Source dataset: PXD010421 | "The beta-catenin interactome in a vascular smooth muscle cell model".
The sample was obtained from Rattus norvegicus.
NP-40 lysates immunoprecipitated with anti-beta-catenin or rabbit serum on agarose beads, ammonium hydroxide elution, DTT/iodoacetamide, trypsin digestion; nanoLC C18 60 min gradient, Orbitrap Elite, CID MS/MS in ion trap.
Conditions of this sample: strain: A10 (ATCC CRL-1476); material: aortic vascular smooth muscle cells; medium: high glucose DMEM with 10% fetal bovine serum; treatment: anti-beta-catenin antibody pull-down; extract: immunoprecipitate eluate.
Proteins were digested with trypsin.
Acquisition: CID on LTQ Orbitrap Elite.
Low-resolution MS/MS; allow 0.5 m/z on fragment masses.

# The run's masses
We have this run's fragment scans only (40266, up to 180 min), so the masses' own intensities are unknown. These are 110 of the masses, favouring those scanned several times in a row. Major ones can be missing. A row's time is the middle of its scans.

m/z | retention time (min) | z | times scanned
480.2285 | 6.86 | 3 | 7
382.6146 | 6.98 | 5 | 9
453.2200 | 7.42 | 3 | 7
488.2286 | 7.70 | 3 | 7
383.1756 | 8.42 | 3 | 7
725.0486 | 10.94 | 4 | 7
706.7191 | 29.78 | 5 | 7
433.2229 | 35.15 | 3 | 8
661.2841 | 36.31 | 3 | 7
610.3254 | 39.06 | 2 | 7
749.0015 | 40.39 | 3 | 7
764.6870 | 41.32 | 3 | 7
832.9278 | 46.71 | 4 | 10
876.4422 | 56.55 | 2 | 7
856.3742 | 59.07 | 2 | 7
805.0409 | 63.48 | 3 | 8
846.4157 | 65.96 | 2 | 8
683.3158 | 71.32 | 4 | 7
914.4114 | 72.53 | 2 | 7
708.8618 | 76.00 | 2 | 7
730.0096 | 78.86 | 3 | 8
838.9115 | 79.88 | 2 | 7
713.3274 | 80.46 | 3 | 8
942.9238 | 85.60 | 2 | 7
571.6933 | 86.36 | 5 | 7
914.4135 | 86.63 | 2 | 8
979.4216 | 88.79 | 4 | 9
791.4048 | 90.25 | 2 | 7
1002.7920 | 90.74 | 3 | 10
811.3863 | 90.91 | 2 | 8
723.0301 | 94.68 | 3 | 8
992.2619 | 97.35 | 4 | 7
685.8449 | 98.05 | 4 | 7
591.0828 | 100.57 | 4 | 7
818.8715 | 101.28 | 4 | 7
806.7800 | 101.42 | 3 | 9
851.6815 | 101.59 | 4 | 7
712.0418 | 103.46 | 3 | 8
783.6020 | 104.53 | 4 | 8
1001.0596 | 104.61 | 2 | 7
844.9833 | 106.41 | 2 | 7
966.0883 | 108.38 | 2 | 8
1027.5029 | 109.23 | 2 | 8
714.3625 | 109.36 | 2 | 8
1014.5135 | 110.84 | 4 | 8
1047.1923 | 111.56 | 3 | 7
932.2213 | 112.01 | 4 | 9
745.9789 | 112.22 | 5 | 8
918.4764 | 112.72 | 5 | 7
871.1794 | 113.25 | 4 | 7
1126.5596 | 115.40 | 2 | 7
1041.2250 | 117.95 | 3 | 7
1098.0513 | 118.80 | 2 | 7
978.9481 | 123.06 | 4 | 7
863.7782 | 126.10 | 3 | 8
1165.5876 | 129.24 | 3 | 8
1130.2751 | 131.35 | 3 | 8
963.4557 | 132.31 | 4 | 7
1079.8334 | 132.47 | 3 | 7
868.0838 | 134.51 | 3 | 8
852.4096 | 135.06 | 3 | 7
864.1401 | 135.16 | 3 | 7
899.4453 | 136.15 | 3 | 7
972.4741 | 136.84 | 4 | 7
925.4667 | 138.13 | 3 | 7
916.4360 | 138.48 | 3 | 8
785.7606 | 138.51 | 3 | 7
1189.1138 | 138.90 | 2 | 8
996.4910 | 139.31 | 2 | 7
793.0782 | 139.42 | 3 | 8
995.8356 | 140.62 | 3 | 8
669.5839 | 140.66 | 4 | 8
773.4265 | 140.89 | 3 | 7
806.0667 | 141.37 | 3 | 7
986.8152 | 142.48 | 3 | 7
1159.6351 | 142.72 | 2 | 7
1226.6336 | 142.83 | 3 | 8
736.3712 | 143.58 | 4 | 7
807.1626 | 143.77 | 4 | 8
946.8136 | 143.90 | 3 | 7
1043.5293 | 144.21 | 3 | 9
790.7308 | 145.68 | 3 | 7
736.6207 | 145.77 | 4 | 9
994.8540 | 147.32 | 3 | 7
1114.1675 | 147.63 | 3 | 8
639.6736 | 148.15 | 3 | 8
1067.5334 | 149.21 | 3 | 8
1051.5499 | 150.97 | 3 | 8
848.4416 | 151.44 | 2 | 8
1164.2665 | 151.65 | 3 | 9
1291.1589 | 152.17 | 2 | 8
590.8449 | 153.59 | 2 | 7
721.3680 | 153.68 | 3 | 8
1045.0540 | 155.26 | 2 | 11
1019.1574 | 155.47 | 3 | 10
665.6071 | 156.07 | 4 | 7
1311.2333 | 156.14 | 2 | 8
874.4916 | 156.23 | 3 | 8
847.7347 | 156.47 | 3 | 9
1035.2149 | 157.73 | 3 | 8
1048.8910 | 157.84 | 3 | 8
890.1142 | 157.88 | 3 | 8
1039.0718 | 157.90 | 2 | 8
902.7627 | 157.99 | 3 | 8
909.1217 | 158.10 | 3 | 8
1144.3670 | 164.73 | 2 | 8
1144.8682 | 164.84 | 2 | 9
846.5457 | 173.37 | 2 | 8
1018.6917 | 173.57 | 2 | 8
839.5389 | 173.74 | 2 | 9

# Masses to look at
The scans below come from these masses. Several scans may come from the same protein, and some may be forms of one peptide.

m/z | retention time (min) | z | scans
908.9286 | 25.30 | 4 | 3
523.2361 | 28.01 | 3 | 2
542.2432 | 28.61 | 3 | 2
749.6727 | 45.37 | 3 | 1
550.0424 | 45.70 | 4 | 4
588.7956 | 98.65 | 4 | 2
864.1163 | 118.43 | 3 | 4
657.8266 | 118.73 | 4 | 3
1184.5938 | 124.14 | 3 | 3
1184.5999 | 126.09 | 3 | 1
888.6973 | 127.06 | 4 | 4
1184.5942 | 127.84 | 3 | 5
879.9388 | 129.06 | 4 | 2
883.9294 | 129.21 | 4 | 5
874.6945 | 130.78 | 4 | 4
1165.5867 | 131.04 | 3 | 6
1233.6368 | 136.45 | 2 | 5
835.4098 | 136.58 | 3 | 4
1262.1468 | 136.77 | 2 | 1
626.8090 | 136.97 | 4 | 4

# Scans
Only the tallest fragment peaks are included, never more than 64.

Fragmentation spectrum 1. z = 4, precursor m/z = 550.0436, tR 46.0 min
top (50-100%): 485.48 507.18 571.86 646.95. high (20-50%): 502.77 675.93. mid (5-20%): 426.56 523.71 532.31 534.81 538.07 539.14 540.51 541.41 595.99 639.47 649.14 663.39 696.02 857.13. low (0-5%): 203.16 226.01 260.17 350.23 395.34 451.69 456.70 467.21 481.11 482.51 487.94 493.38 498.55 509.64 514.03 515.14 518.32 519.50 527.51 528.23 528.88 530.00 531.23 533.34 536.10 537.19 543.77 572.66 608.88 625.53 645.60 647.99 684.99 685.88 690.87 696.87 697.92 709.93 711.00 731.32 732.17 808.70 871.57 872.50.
Proposed peptide: TASPQPPQLSNLRPPSHVDR - 98%
Peaks accounted for: 485.48 -> b5, 507.18 -> y13^3, 571.86 -> y15^3, 646.95 -> y17^3, 675.93 -> y18^3, 639.47 -> y11^2, 696.02 -> y12^2 or b13^2, 857.13 -> y15^2, 260.17 -> b3

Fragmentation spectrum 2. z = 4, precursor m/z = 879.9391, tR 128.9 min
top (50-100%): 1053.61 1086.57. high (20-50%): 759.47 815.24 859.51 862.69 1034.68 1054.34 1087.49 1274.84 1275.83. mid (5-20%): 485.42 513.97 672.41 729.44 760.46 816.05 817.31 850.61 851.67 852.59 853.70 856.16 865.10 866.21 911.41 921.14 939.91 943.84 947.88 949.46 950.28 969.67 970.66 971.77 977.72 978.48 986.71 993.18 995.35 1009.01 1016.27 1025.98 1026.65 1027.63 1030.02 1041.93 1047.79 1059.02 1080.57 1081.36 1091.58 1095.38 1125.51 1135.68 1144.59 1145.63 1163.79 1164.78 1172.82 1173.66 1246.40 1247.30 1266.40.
Proposed peptide: LFVGGLNFNTDEQALEDHFSSFGPISEVVVVK and a sodium ion in place of a proton (+21.982 Da), position not fixed by the fragments - 40%
Peaks accounted for: 1086.57 -> y30^3, 1053.61 -> y29^3, 759.47 -> y7, 1274.84 -> b23^2, 485.42 -> y9^2, 977.72 -> y26^3, 969.67 -> y9, 1026.65 -> y10, 1173.66 -> y11, 760.46 -> y7 iso1, 513.97 -> y10^2, 1246.40 -> b22^2, 672.41 -> y6, 995.35 -> y18^2, 970.66 -> y9 iso1, 1027.63 -> y10 iso1

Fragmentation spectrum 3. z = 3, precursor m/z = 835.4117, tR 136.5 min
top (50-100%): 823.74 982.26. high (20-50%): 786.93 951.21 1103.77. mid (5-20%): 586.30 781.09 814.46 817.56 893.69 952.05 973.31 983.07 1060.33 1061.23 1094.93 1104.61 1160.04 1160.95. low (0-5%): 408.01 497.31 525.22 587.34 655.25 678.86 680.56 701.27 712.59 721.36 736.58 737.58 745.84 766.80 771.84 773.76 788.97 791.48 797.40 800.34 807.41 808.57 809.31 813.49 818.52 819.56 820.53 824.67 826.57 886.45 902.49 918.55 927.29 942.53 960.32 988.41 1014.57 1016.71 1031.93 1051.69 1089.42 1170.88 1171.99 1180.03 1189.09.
Proposed peptide: QGLSGVPILSEEELSLLDEFYK + a potassium ion in place of a proton (+37.956 Da) (site open) - 90%
Peaks accounted for: 982.26 -> y16^2, 1103.77 -> y19^2, 951.21 -> b18-18^2, 1060.33 -> y18^2, 586.30 -> y4, 814.46 -> y6, 1160.04 -> y20^2, 820.53 -> y13^2, 701.27 -> y5, 587.34 -> y4 iso1, 1014.57 -> y8

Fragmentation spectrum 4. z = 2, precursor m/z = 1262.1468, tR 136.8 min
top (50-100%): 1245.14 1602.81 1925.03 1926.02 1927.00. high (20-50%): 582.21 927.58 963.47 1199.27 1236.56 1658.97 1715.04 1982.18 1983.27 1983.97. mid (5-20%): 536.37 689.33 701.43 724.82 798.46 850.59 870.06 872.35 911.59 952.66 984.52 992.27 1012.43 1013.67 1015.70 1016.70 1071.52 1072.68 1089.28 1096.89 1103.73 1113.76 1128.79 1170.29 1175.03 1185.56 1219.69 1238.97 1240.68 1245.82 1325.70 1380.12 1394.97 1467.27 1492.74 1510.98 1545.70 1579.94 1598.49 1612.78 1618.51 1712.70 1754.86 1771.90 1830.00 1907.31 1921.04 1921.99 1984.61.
Proposed peptide: [+57.0215]-QGLSGVPILSEEELSLLDEFYK - 35%
Peaks accounted for: 1926.02 -> y16 iso1, 1925.03 -> y16, 1715.04 -> y14, 963.47 -> y16^2, 582.21 -> b6-17, 927.58 -> y7, 701.43 -> y5, 1921.04 -> b18-17, 1579.94 -> b15-17, 1921.99 -> b18-17 iso1, 1492.74 -> b14-17, 1012.43 -> y17^2

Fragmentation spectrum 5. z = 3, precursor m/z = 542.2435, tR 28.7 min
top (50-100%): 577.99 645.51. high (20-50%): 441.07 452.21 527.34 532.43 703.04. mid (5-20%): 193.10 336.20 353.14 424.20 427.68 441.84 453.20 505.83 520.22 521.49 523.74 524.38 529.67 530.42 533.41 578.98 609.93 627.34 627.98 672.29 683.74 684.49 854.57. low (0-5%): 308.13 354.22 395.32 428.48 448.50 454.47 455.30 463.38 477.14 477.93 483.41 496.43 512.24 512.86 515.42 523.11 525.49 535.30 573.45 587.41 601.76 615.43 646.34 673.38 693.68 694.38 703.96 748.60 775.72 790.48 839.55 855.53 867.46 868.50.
Proposed peptide: [+57.0215]-YDSRPGGYGYGYGR - 85%
Peaks accounted for: 645.51 -> y12^2, 703.04 -> y13^2, 452.21 -> y4, 505.83 -> b9^2, 672.29 -> y6, 193.10 -> a1, 336.20 -> b2, 523.74 -> y10^2, 453.20 -> y4 iso1, 601.76 -> y11^2, 673.38 -> y6 iso1, 790.48 -> b7

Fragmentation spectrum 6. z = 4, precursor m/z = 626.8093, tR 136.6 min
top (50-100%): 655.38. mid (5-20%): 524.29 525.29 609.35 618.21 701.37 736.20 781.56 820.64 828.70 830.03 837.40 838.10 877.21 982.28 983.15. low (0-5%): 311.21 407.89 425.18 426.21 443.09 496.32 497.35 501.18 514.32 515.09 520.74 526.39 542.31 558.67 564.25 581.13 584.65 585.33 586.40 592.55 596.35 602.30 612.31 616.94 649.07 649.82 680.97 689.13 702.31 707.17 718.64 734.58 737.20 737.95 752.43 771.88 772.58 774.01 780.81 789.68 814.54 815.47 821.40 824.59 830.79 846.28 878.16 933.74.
Proposed peptide: QGLSGVPILSEEELSLLDEFYK with a calcium ion in place of two protons (+37.947 Da); the site is not settled - 40%
Peaks accounted for: 982.28 -> y16^2, 877.21 -> y14^2, 524.29 -> b6-18, 820.64 -> y13^2, 701.37 -> y5, 814.54 -> y6, 542.31 -> b6, 702.31 -> y5 iso1, 752.43 -> b8

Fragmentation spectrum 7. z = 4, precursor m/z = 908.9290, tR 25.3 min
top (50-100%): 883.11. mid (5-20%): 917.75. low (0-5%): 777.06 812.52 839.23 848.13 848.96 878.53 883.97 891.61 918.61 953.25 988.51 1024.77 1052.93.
Proposed peptide: [+57.0215]-SSGPPPPSGSSGSEAAAGAAAPASQHPATGTGAVQTEAMK - 15%; or SSGPPPPSGSSGSEAAAGAAAPASQH[+57.0215]PATGTGAVQTEAMK - 10%
Fragments explained for the first candidate: nothing assigned

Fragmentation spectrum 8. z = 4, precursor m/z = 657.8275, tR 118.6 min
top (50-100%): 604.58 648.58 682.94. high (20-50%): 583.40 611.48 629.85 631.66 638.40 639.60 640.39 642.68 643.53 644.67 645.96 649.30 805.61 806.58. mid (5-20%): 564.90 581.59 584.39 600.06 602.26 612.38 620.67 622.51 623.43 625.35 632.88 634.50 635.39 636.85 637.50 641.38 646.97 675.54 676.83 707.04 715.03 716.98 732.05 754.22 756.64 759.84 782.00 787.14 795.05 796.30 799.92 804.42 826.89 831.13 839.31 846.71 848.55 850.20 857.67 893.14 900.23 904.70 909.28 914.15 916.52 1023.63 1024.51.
Proposed peptide: unknown

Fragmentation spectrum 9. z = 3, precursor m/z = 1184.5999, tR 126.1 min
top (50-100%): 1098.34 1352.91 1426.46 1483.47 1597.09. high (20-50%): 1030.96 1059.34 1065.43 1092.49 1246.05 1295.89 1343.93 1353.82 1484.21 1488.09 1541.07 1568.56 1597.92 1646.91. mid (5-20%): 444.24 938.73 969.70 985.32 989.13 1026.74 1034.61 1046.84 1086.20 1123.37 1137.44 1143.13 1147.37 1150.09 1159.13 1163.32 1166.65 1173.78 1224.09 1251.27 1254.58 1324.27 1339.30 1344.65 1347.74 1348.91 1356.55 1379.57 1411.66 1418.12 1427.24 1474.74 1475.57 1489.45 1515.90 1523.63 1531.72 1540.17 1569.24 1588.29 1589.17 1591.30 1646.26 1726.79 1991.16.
Proposed peptide: LFVGGLNFNTD[+57.0215]EQALEDHFSSFGPISEVVVVK - 50%; or LFVGGLNFNTDEQALEDH[+57.0215]FSSFGPISEVVVVK - 10%; or LFVGGLNFNTDE[+57.0215]QALEDHFSSFGPISEVVVVK - 5%
Fragments explained for the first candidate: 1483.47 -> y26^2, 1597.09 -> y29^2, 1352.91 -> y24^2, 1098.34 -> y30^3, 1426.46 -> y25^2, 1295.89 -> y23^2, 1568.56 -> y28^2, 1030.96 -> y19^2, 1347.74 -> y13, 1540.17 -> y27^2, 1026.74 -> y10, 1646.26 -> y30^2, 1348.91 -> y13 iso1, 1159.13 -> y21^2, 1173.78 -> y11, 1254.58 -> b22-18^2, 969.70 -> y9, 1150.09 -> y21-18^2, 444.24 -> y4, 938.73 -> y17^2

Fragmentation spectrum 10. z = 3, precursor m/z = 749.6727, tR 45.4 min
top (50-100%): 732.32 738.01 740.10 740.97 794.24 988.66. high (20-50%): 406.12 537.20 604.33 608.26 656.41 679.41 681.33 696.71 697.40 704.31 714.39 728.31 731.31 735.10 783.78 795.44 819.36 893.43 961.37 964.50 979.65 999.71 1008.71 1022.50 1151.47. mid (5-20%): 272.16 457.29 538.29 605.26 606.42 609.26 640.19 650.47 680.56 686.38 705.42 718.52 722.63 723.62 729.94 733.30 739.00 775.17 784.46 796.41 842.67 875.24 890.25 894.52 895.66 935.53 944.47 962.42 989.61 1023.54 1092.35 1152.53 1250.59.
Proposed peptide: [+57.0215]-SSFSNTPNSGYTQSQFNAPR - 55%
Peaks accounted for: 732.32 -> y6, 988.66 -> b18^2, 819.36 -> y7, 681.33 -> b6, 961.37 -> b9-18, 979.65 -> b18-18^2 or b9, 714.39 -> y6-18, 1008.71 -> y18^2, 604.33 -> y5, 783.78 -> y14^2, 272.16 -> y2, 733.30 -> y6 iso1, 457.29 -> y4

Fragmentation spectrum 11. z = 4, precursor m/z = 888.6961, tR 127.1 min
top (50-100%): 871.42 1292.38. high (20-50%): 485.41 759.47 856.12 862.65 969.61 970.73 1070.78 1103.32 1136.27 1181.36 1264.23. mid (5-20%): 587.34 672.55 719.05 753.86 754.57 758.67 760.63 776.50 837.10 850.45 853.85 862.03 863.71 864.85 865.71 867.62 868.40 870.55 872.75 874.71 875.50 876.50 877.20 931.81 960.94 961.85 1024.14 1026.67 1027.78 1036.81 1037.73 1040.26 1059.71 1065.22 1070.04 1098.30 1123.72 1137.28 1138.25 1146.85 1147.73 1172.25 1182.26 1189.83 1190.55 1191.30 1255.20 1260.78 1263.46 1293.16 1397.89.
Proposed peptide: no reliable match

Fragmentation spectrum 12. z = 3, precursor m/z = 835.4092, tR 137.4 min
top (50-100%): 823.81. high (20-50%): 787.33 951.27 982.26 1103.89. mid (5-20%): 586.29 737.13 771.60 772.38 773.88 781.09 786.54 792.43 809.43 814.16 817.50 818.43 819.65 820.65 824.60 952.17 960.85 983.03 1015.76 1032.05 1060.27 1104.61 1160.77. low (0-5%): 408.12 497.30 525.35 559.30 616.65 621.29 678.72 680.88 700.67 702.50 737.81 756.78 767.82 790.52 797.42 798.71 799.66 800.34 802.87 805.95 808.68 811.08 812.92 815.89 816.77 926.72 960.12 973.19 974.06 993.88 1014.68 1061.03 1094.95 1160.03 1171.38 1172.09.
Proposed peptide: QGLSGVPILSEEELSLLDEFYK, carrying a calcium ion in place of two protons (+37.947 Da) at an undetermined site - 40%
Peaks accounted for: 982.26 -> y16^2, 1103.89 -> y19^2, 951.27 -> b18-18^2 or b18-17^2, 1060.27 -> y18^2, 586.29 -> y4, 814.16 -> y6, 1160.03 -> y20^2

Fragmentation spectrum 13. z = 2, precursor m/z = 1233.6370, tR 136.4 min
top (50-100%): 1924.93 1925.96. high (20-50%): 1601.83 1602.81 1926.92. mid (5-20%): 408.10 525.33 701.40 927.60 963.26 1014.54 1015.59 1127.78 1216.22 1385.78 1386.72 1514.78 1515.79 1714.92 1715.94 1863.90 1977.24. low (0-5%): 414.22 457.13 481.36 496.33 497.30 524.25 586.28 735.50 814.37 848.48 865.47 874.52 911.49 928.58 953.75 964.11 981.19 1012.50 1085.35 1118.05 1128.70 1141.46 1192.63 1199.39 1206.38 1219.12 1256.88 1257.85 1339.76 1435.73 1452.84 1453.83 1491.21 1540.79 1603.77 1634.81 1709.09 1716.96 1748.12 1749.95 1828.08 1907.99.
Compared with scan 3, this peptide measures about 37.95 Da lighter. Shared peaks include that scan's y4, y5, y6 and y8. Moved by the same mass, divided by the ion's charge: that scan's y16^2 to 963.26.
Proposed peptide: QGLSGVPILSEEELSLLDEFYK - 99%
Peaks accounted for: 1925.96 -> y16 iso1, 1924.93 -> y16, 1601.83 -> y13, 1602.81 -> y13 iso1, 963.26 -> y16^2, 1014.54 -> y8, 1714.92 -> y14, 1715.94 -> y14 iso1, 1015.59 -> y8 iso1, 1515.79 -> y12 iso1, 1385.78 -> y11, 701.40 -> y5, 1514.78 -> y12, 1386.72 -> y11 iso1, 525.33 -> b6-17, 1127.78 -> y9, 927.60 -> y7, 524.25 -> b6-18, 1128.70 -> y9 iso1, 1435.73 -> b14-17, 928.58 -> y7 iso1, 814.37 -> y6, 1907.99 -> y16-17, 586.28 -> y4, 735.50 -> b8-17, 1748.12 -> b17-18, 848.48 -> b9-17, 1339.76 -> b13, 865.47 -> b9, 1828.08 -> y15, 1192.63 -> b12-18, 1453.83 -> b14 iso1, 1452.84 -> b14

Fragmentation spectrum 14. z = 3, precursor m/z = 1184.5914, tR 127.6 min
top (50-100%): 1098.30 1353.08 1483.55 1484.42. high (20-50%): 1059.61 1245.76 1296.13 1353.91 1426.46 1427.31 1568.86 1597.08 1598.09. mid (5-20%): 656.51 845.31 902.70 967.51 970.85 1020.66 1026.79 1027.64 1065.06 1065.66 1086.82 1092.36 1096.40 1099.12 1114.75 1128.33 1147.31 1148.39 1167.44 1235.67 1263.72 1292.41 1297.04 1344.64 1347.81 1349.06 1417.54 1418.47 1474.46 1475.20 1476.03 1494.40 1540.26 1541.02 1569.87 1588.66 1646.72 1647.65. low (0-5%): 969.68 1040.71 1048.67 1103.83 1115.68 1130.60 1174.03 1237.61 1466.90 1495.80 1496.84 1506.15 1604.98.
Proposed peptide: unidentified

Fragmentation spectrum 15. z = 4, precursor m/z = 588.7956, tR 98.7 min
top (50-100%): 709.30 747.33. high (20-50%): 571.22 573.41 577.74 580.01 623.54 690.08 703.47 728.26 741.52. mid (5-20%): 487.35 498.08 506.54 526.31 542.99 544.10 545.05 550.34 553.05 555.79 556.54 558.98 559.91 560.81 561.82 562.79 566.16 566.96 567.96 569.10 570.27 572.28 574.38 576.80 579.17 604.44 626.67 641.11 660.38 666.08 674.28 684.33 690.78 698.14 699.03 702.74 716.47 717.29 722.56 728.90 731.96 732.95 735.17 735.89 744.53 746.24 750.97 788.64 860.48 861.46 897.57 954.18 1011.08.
Proposed peptide: LNEQYEHASIH[+57.0215]LWDLLEGK - 30%; or LNEQYEH[+57.0215]ASIHLWDLLEGK - 20%; or [+57.0215]-LNEQYEHASIHLWDLLEGK - 15%
Fragments explained for the first candidate: 709.30 -> y17^3, 747.33 -> b12^2 or y18^3, 690.08 -> b11^2, 623.54 -> y15^3, 684.33 -> y11^2, 860.48 -> y7, 674.28 -> y6, 788.64 -> y13^2, 954.18 -> b15^2, 641.11 -> y10^2, 861.46 -> y7 iso1

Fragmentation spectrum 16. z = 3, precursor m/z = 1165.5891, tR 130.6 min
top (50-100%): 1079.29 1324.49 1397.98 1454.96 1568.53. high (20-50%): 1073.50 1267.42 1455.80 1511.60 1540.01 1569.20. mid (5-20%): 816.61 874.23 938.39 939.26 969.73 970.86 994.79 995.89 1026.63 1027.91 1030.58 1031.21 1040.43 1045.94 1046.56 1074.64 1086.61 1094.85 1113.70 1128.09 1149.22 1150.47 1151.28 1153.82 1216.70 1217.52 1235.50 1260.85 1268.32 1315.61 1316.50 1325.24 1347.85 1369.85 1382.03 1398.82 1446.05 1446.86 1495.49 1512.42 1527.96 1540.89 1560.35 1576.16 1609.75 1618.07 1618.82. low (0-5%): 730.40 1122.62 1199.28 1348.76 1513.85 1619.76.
Proposed peptide: LFVGGLNFNTDEQALEDHFSSFGPISEVVVVK - 99%
Peaks accounted for: 1454.96 -> y26^2, 1324.49 -> y24^2, 1079.29 -> y30^3, 1568.53 -> y29^2, 1397.98 -> y25^2, 1267.42 -> y23^2, 1540.01 -> y28^2, 1511.60 -> y27^2, 1618.07 -> y30^2, 1030.58 -> y19^2, 1026.63 -> y10, 1045.94 -> y29^3, 1347.85 -> y13, 1260.85 -> y12, 969.73 -> y9, 1094.85 -> y20^2, 816.61 -> y15^2, 1216.70 -> y22^2, 970.86 -> y9 iso1, 874.23 -> y16^2, 1348.76 -> y13 iso1

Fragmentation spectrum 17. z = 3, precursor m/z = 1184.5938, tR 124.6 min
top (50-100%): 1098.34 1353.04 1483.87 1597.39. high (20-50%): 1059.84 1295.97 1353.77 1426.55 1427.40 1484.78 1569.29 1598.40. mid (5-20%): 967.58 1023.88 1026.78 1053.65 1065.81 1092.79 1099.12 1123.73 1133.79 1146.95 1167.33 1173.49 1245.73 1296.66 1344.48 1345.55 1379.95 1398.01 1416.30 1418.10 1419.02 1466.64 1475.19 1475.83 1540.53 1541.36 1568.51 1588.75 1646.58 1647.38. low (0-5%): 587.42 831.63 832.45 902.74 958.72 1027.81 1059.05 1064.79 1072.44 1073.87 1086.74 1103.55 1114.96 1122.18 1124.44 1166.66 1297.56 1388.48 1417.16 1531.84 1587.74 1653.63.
Proposed peptide: LFVGGLNFNTDEQALEDH[+57.0215]FSSFGPISEVVVVK - 25%; or LFVGGLNFNTDEQALED[+57.0215]HFSSFGPISEVVVVK - 5%
Fragments explained for the first candidate: 1098.34 -> y30^3, 1353.04 -> y24^2, 1426.55 -> y25^2, 1295.97 -> y23^2, 1568.51 -> y28^2, 1173.49 -> y11, 1646.58 -> y30^2, 1023.88 -> y18^2, 902.74 -> y16^2

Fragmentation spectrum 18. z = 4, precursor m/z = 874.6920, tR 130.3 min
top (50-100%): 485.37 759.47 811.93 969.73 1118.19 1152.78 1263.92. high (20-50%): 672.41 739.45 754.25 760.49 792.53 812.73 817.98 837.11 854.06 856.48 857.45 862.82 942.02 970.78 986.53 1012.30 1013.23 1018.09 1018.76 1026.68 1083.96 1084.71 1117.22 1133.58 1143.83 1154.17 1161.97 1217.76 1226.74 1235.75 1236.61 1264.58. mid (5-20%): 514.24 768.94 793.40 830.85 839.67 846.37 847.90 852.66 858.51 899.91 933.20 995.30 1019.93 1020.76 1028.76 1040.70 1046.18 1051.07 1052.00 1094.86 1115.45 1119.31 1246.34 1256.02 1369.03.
Proposed peptide: LFVGGLNFN[+0.9840]TDEQALEDHFSSFGPISEVVVVK - 25%; or LFVGGLN[+0.9840]FNTDEQALEDHFSSFGPISEVVVVK - 20%; or LFVGGLNFNTDEQALEDHFSSFGPISEVVVVK picked at isotope +1 - 20%; or LFVGGLNFNTDEQ[+0.9840]ALEDHFSSFGPISEVVVVK - 15%
Fragments explained for the first candidate: 759.47 -> y7, 1263.92 -> b23^2, 969.73 -> y9, 485.37 -> y9^2, 1235.75 -> b22^2, 1026.68 -> y10, 970.78 -> y9 iso1, 760.49 -> y7 iso1, 1161.97 -> b21^2, 672.41 -> y6, 1094.86 -> y20^2, 933.20 -> b17^2, 995.30 -> y18^2

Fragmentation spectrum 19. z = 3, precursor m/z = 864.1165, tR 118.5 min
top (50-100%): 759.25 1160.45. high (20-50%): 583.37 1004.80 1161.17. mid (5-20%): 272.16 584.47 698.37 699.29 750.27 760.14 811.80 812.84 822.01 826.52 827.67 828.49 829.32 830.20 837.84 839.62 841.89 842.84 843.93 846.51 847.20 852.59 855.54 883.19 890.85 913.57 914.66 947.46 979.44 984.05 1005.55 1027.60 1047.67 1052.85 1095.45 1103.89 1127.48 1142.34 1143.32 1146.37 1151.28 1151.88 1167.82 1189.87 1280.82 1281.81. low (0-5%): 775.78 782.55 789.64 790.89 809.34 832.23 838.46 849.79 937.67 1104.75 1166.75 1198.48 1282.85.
Proposed peptide: ITHEVDELTQIIADVSQDPTLPR - 99%
Peaks accounted for: 1160.45 -> b21^2, 1004.80 -> b18^2, 583.37 -> y5, 913.57 -> y8, 698.37 -> y6, 826.52 -> y7, 839.62 -> b15^2, 947.46 -> b17^2, 1151.28 -> b21-18^2, 1103.89 -> b20^2, 272.16 -> y2, 1127.48 -> y10, 914.66 -> y8 iso1, 699.29 -> y6 iso1, 584.47 -> y5 iso1, 883.19 -> b16^2

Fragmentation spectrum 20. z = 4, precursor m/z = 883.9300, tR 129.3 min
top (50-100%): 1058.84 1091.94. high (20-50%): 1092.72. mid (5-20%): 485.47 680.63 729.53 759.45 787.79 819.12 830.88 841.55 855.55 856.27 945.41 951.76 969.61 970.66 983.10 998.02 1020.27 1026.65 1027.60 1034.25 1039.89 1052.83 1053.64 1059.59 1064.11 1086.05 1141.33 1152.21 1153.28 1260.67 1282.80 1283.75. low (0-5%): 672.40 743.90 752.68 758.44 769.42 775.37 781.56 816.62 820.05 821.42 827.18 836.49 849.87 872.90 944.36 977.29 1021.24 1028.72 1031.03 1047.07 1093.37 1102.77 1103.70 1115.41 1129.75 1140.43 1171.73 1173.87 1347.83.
Against scan 16, the neutral mass is about 37.95 Da heavier. Shared peaks include that scan's y9, y10, y12 and y13. Shifted by that mass, divided by the ion's charge: scan 16's y29^3 to 1058.84, y30^3 to 1091.94.
Proposed peptide: LFVGGLNFNTDEQALEDHFSSFGPISEVVVVK + a calcium ion in place of two protons (+37.947 Da) (site open) - 90%
Peaks accounted for: 1091.94 -> y30^3, 1058.84 -> y29^3, 1026.65 -> y10, 1052.83 -> y29-18^3 or y29-17^3, 969.61 -> y9, 1039.89 -> y28^3, 1282.80 -> b23^2, 759.45 -> y7, 951.76 -> b17^2, 983.10 -> y26^3, 1020.27 -> b18^2, 855.55 -> y8-17, 485.47 -> y9^2, 1027.60 -> y10 iso1, 1260.67 -> y12, 970.66 -> y9 iso1, 1173.87 -> y11, 1347.83 -> y13, 672.40 -> y6

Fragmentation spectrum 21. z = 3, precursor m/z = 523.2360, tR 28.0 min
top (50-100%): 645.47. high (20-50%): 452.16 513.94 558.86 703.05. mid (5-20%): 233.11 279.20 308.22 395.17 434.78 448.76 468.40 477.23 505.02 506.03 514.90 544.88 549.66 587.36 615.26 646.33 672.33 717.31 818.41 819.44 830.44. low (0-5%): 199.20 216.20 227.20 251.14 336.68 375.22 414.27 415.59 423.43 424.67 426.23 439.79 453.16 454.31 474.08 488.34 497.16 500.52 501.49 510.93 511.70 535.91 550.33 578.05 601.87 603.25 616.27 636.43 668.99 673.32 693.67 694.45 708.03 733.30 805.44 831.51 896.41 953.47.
Compared with scan 5, the neutral mass is about 57.02 Da lighter. Recurring here: scan 5's y4, y6, y11^2, y12^2 and y13^2. Shifted by that mass, divided by the ion's charge: that scan's b2 to 279.20, b7 to 733.30, b9^2 to 477.23.
Proposed peptide: YDSRPGGYGYGYGR - 99%
Peaks accounted for: 645.47 -> y12^2, 703.05 -> y13^2, 452.16 -> y4, 558.86 -> b10^2, 818.41 -> y7-17, 477.23 -> b9^2, 672.33 -> y6, 448.76 -> b8^2, 615.26 -> y5, 279.20 -> b2, 819.44 -> y7-17 iso1, 587.36 -> b11^2, 395.17 -> y3, 453.16 -> y4 iso1, 601.87 -> y11^2, 896.41 -> b8, 953.47 -> b9, 673.32 -> y6 iso1, 251.14 -> a2, 733.30 -> b7, 616.27 -> y5 iso1

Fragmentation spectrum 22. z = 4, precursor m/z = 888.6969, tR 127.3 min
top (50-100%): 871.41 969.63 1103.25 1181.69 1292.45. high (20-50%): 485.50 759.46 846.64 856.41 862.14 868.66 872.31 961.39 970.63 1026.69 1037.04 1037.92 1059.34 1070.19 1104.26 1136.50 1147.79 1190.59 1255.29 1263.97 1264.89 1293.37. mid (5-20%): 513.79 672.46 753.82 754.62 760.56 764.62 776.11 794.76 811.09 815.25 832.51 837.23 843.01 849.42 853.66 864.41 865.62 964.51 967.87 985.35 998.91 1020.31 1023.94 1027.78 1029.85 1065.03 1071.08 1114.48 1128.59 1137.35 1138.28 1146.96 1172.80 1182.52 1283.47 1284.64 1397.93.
Proposed peptide: LFVGGLNFNTDEQALEDH[+57.0215]FSSFGPISEVVVVK - 20%; or LFVGGLNFNTDEQALE[+57.0215]DHFSSFGPISEVVVVK - 10%; or LFVGGLNFNTDEQALED[+57.0215]HFSSFGPISEVVVVK - 5%
Fragments explained for the first candidate: 969.63 -> y9, 1292.45 -> b23^2, 1103.25 -> b19^2, 759.46 -> y7, 485.50 -> y9^2, 1026.69 -> y10, 1263.97 -> b22^2, 970.63 -> y9 iso1, 1059.34 -> y19^2, 760.56 -> y7 iso1, 1029.85 -> b18^2, 864.41 -> y23^3, 1027.78 -> y10 iso1, 1146.96 -> b20^2 or y31^3, 1023.94 -> y18^2, 672.46 -> y6, 1065.03 -> y29^3, 513.79 -> y10^2

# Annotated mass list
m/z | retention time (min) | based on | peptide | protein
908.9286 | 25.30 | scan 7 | [+57.0215]-SSGPPPPSGSSGSEAAAGAAAPASQHPATGTGAVQTEAMK (only a guess) | Caprin1, if the peptide is right
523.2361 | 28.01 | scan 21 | YDSRPGGYGYGYGR | Rbm3
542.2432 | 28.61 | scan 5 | [+57.0215]-YDSRPGGYGYGYGR | Rbm3
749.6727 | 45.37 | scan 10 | [+57.0215]-SSFSNTPNSGYTQSQFNAPR (uncertain) | Caprin1, if the peptide is right
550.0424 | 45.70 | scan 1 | TASPQPPQLSNLRPPSHVDR | Lox
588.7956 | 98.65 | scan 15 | LNEQYEHASIH[+57.0215]LWDLLEGK (only a guess) | Caprin1, if the peptide is right
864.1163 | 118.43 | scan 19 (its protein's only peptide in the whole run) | ITHEVDELTQIIADVSQDPTLPR | Polr2i (rests on one peptide)
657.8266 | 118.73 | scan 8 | no label | -
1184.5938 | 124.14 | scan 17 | LFVGGLNFNTDEQALEDH[+57.0215]FSSFGPISEVVVVK (only a guess) | Rbm3, if the peptide is right
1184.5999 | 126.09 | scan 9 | LFVGGLNFNTD[+57.0215]EQALEDHFSSFGPISEVVVVK (only a guess) | Rbm3, if the peptide is right
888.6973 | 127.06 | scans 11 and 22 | LFVGGLNFNTDEQALEDH[+57.0215]FSSFGPISEVVVVK (only a guess) | Rbm3, if the peptide is right
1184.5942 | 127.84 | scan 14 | no label | -
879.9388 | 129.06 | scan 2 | LFVGGLNFNTDEQALEDHFSSFGPISEVVVVK, carrying a sodium ion in place of a proton (+21.982 Da) at an undetermined site (only a guess) | Rbm3, if the peptide is right
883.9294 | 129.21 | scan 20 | LFVGGLNFNTDEQALEDHFSSFGPISEVVVVK, carrying a calcium ion in place of two protons (+37.947 Da) at an undetermined site | Rbm3
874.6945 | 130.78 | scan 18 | LFVGGLNFN[+0.9840]TDEQALEDHFSSFGPISEVVVVK (only a guess) | Rbm3, if the peptide is right
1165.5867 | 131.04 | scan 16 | LFVGGLNFNTDEQALEDHFSSFGPISEVVVVK | Rbm3
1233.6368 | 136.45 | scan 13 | QGLSGVPILSEEELSLLDEFYK | Caprin1
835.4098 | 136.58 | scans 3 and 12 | QGLSGVPILSEEELSLLDEFYK + a potassium ion in place of a proton (+37.956 Da) (site open) | Caprin1
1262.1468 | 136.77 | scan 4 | [+57.0215]-QGLSGVPILSEEELSLLDEFYK (only a guess) | Caprin1, if the peptide is right
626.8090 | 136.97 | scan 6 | QGLSGVPILSEEELSLLDEFYK and a calcium ion in place of two protons (+37.947 Da), position not fixed by the fragments (only a guess) | Caprin1, if the peptide is right

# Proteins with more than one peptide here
- Scans 5, 16, 20 and 21: 2 peptides of RNA-binding protein 3 (Rbm3, Q925G0). These scans cover residues 8-39 and 117-130 of its 155 residues. Scans 2, 9, 17, 18 and 22 may belong here too.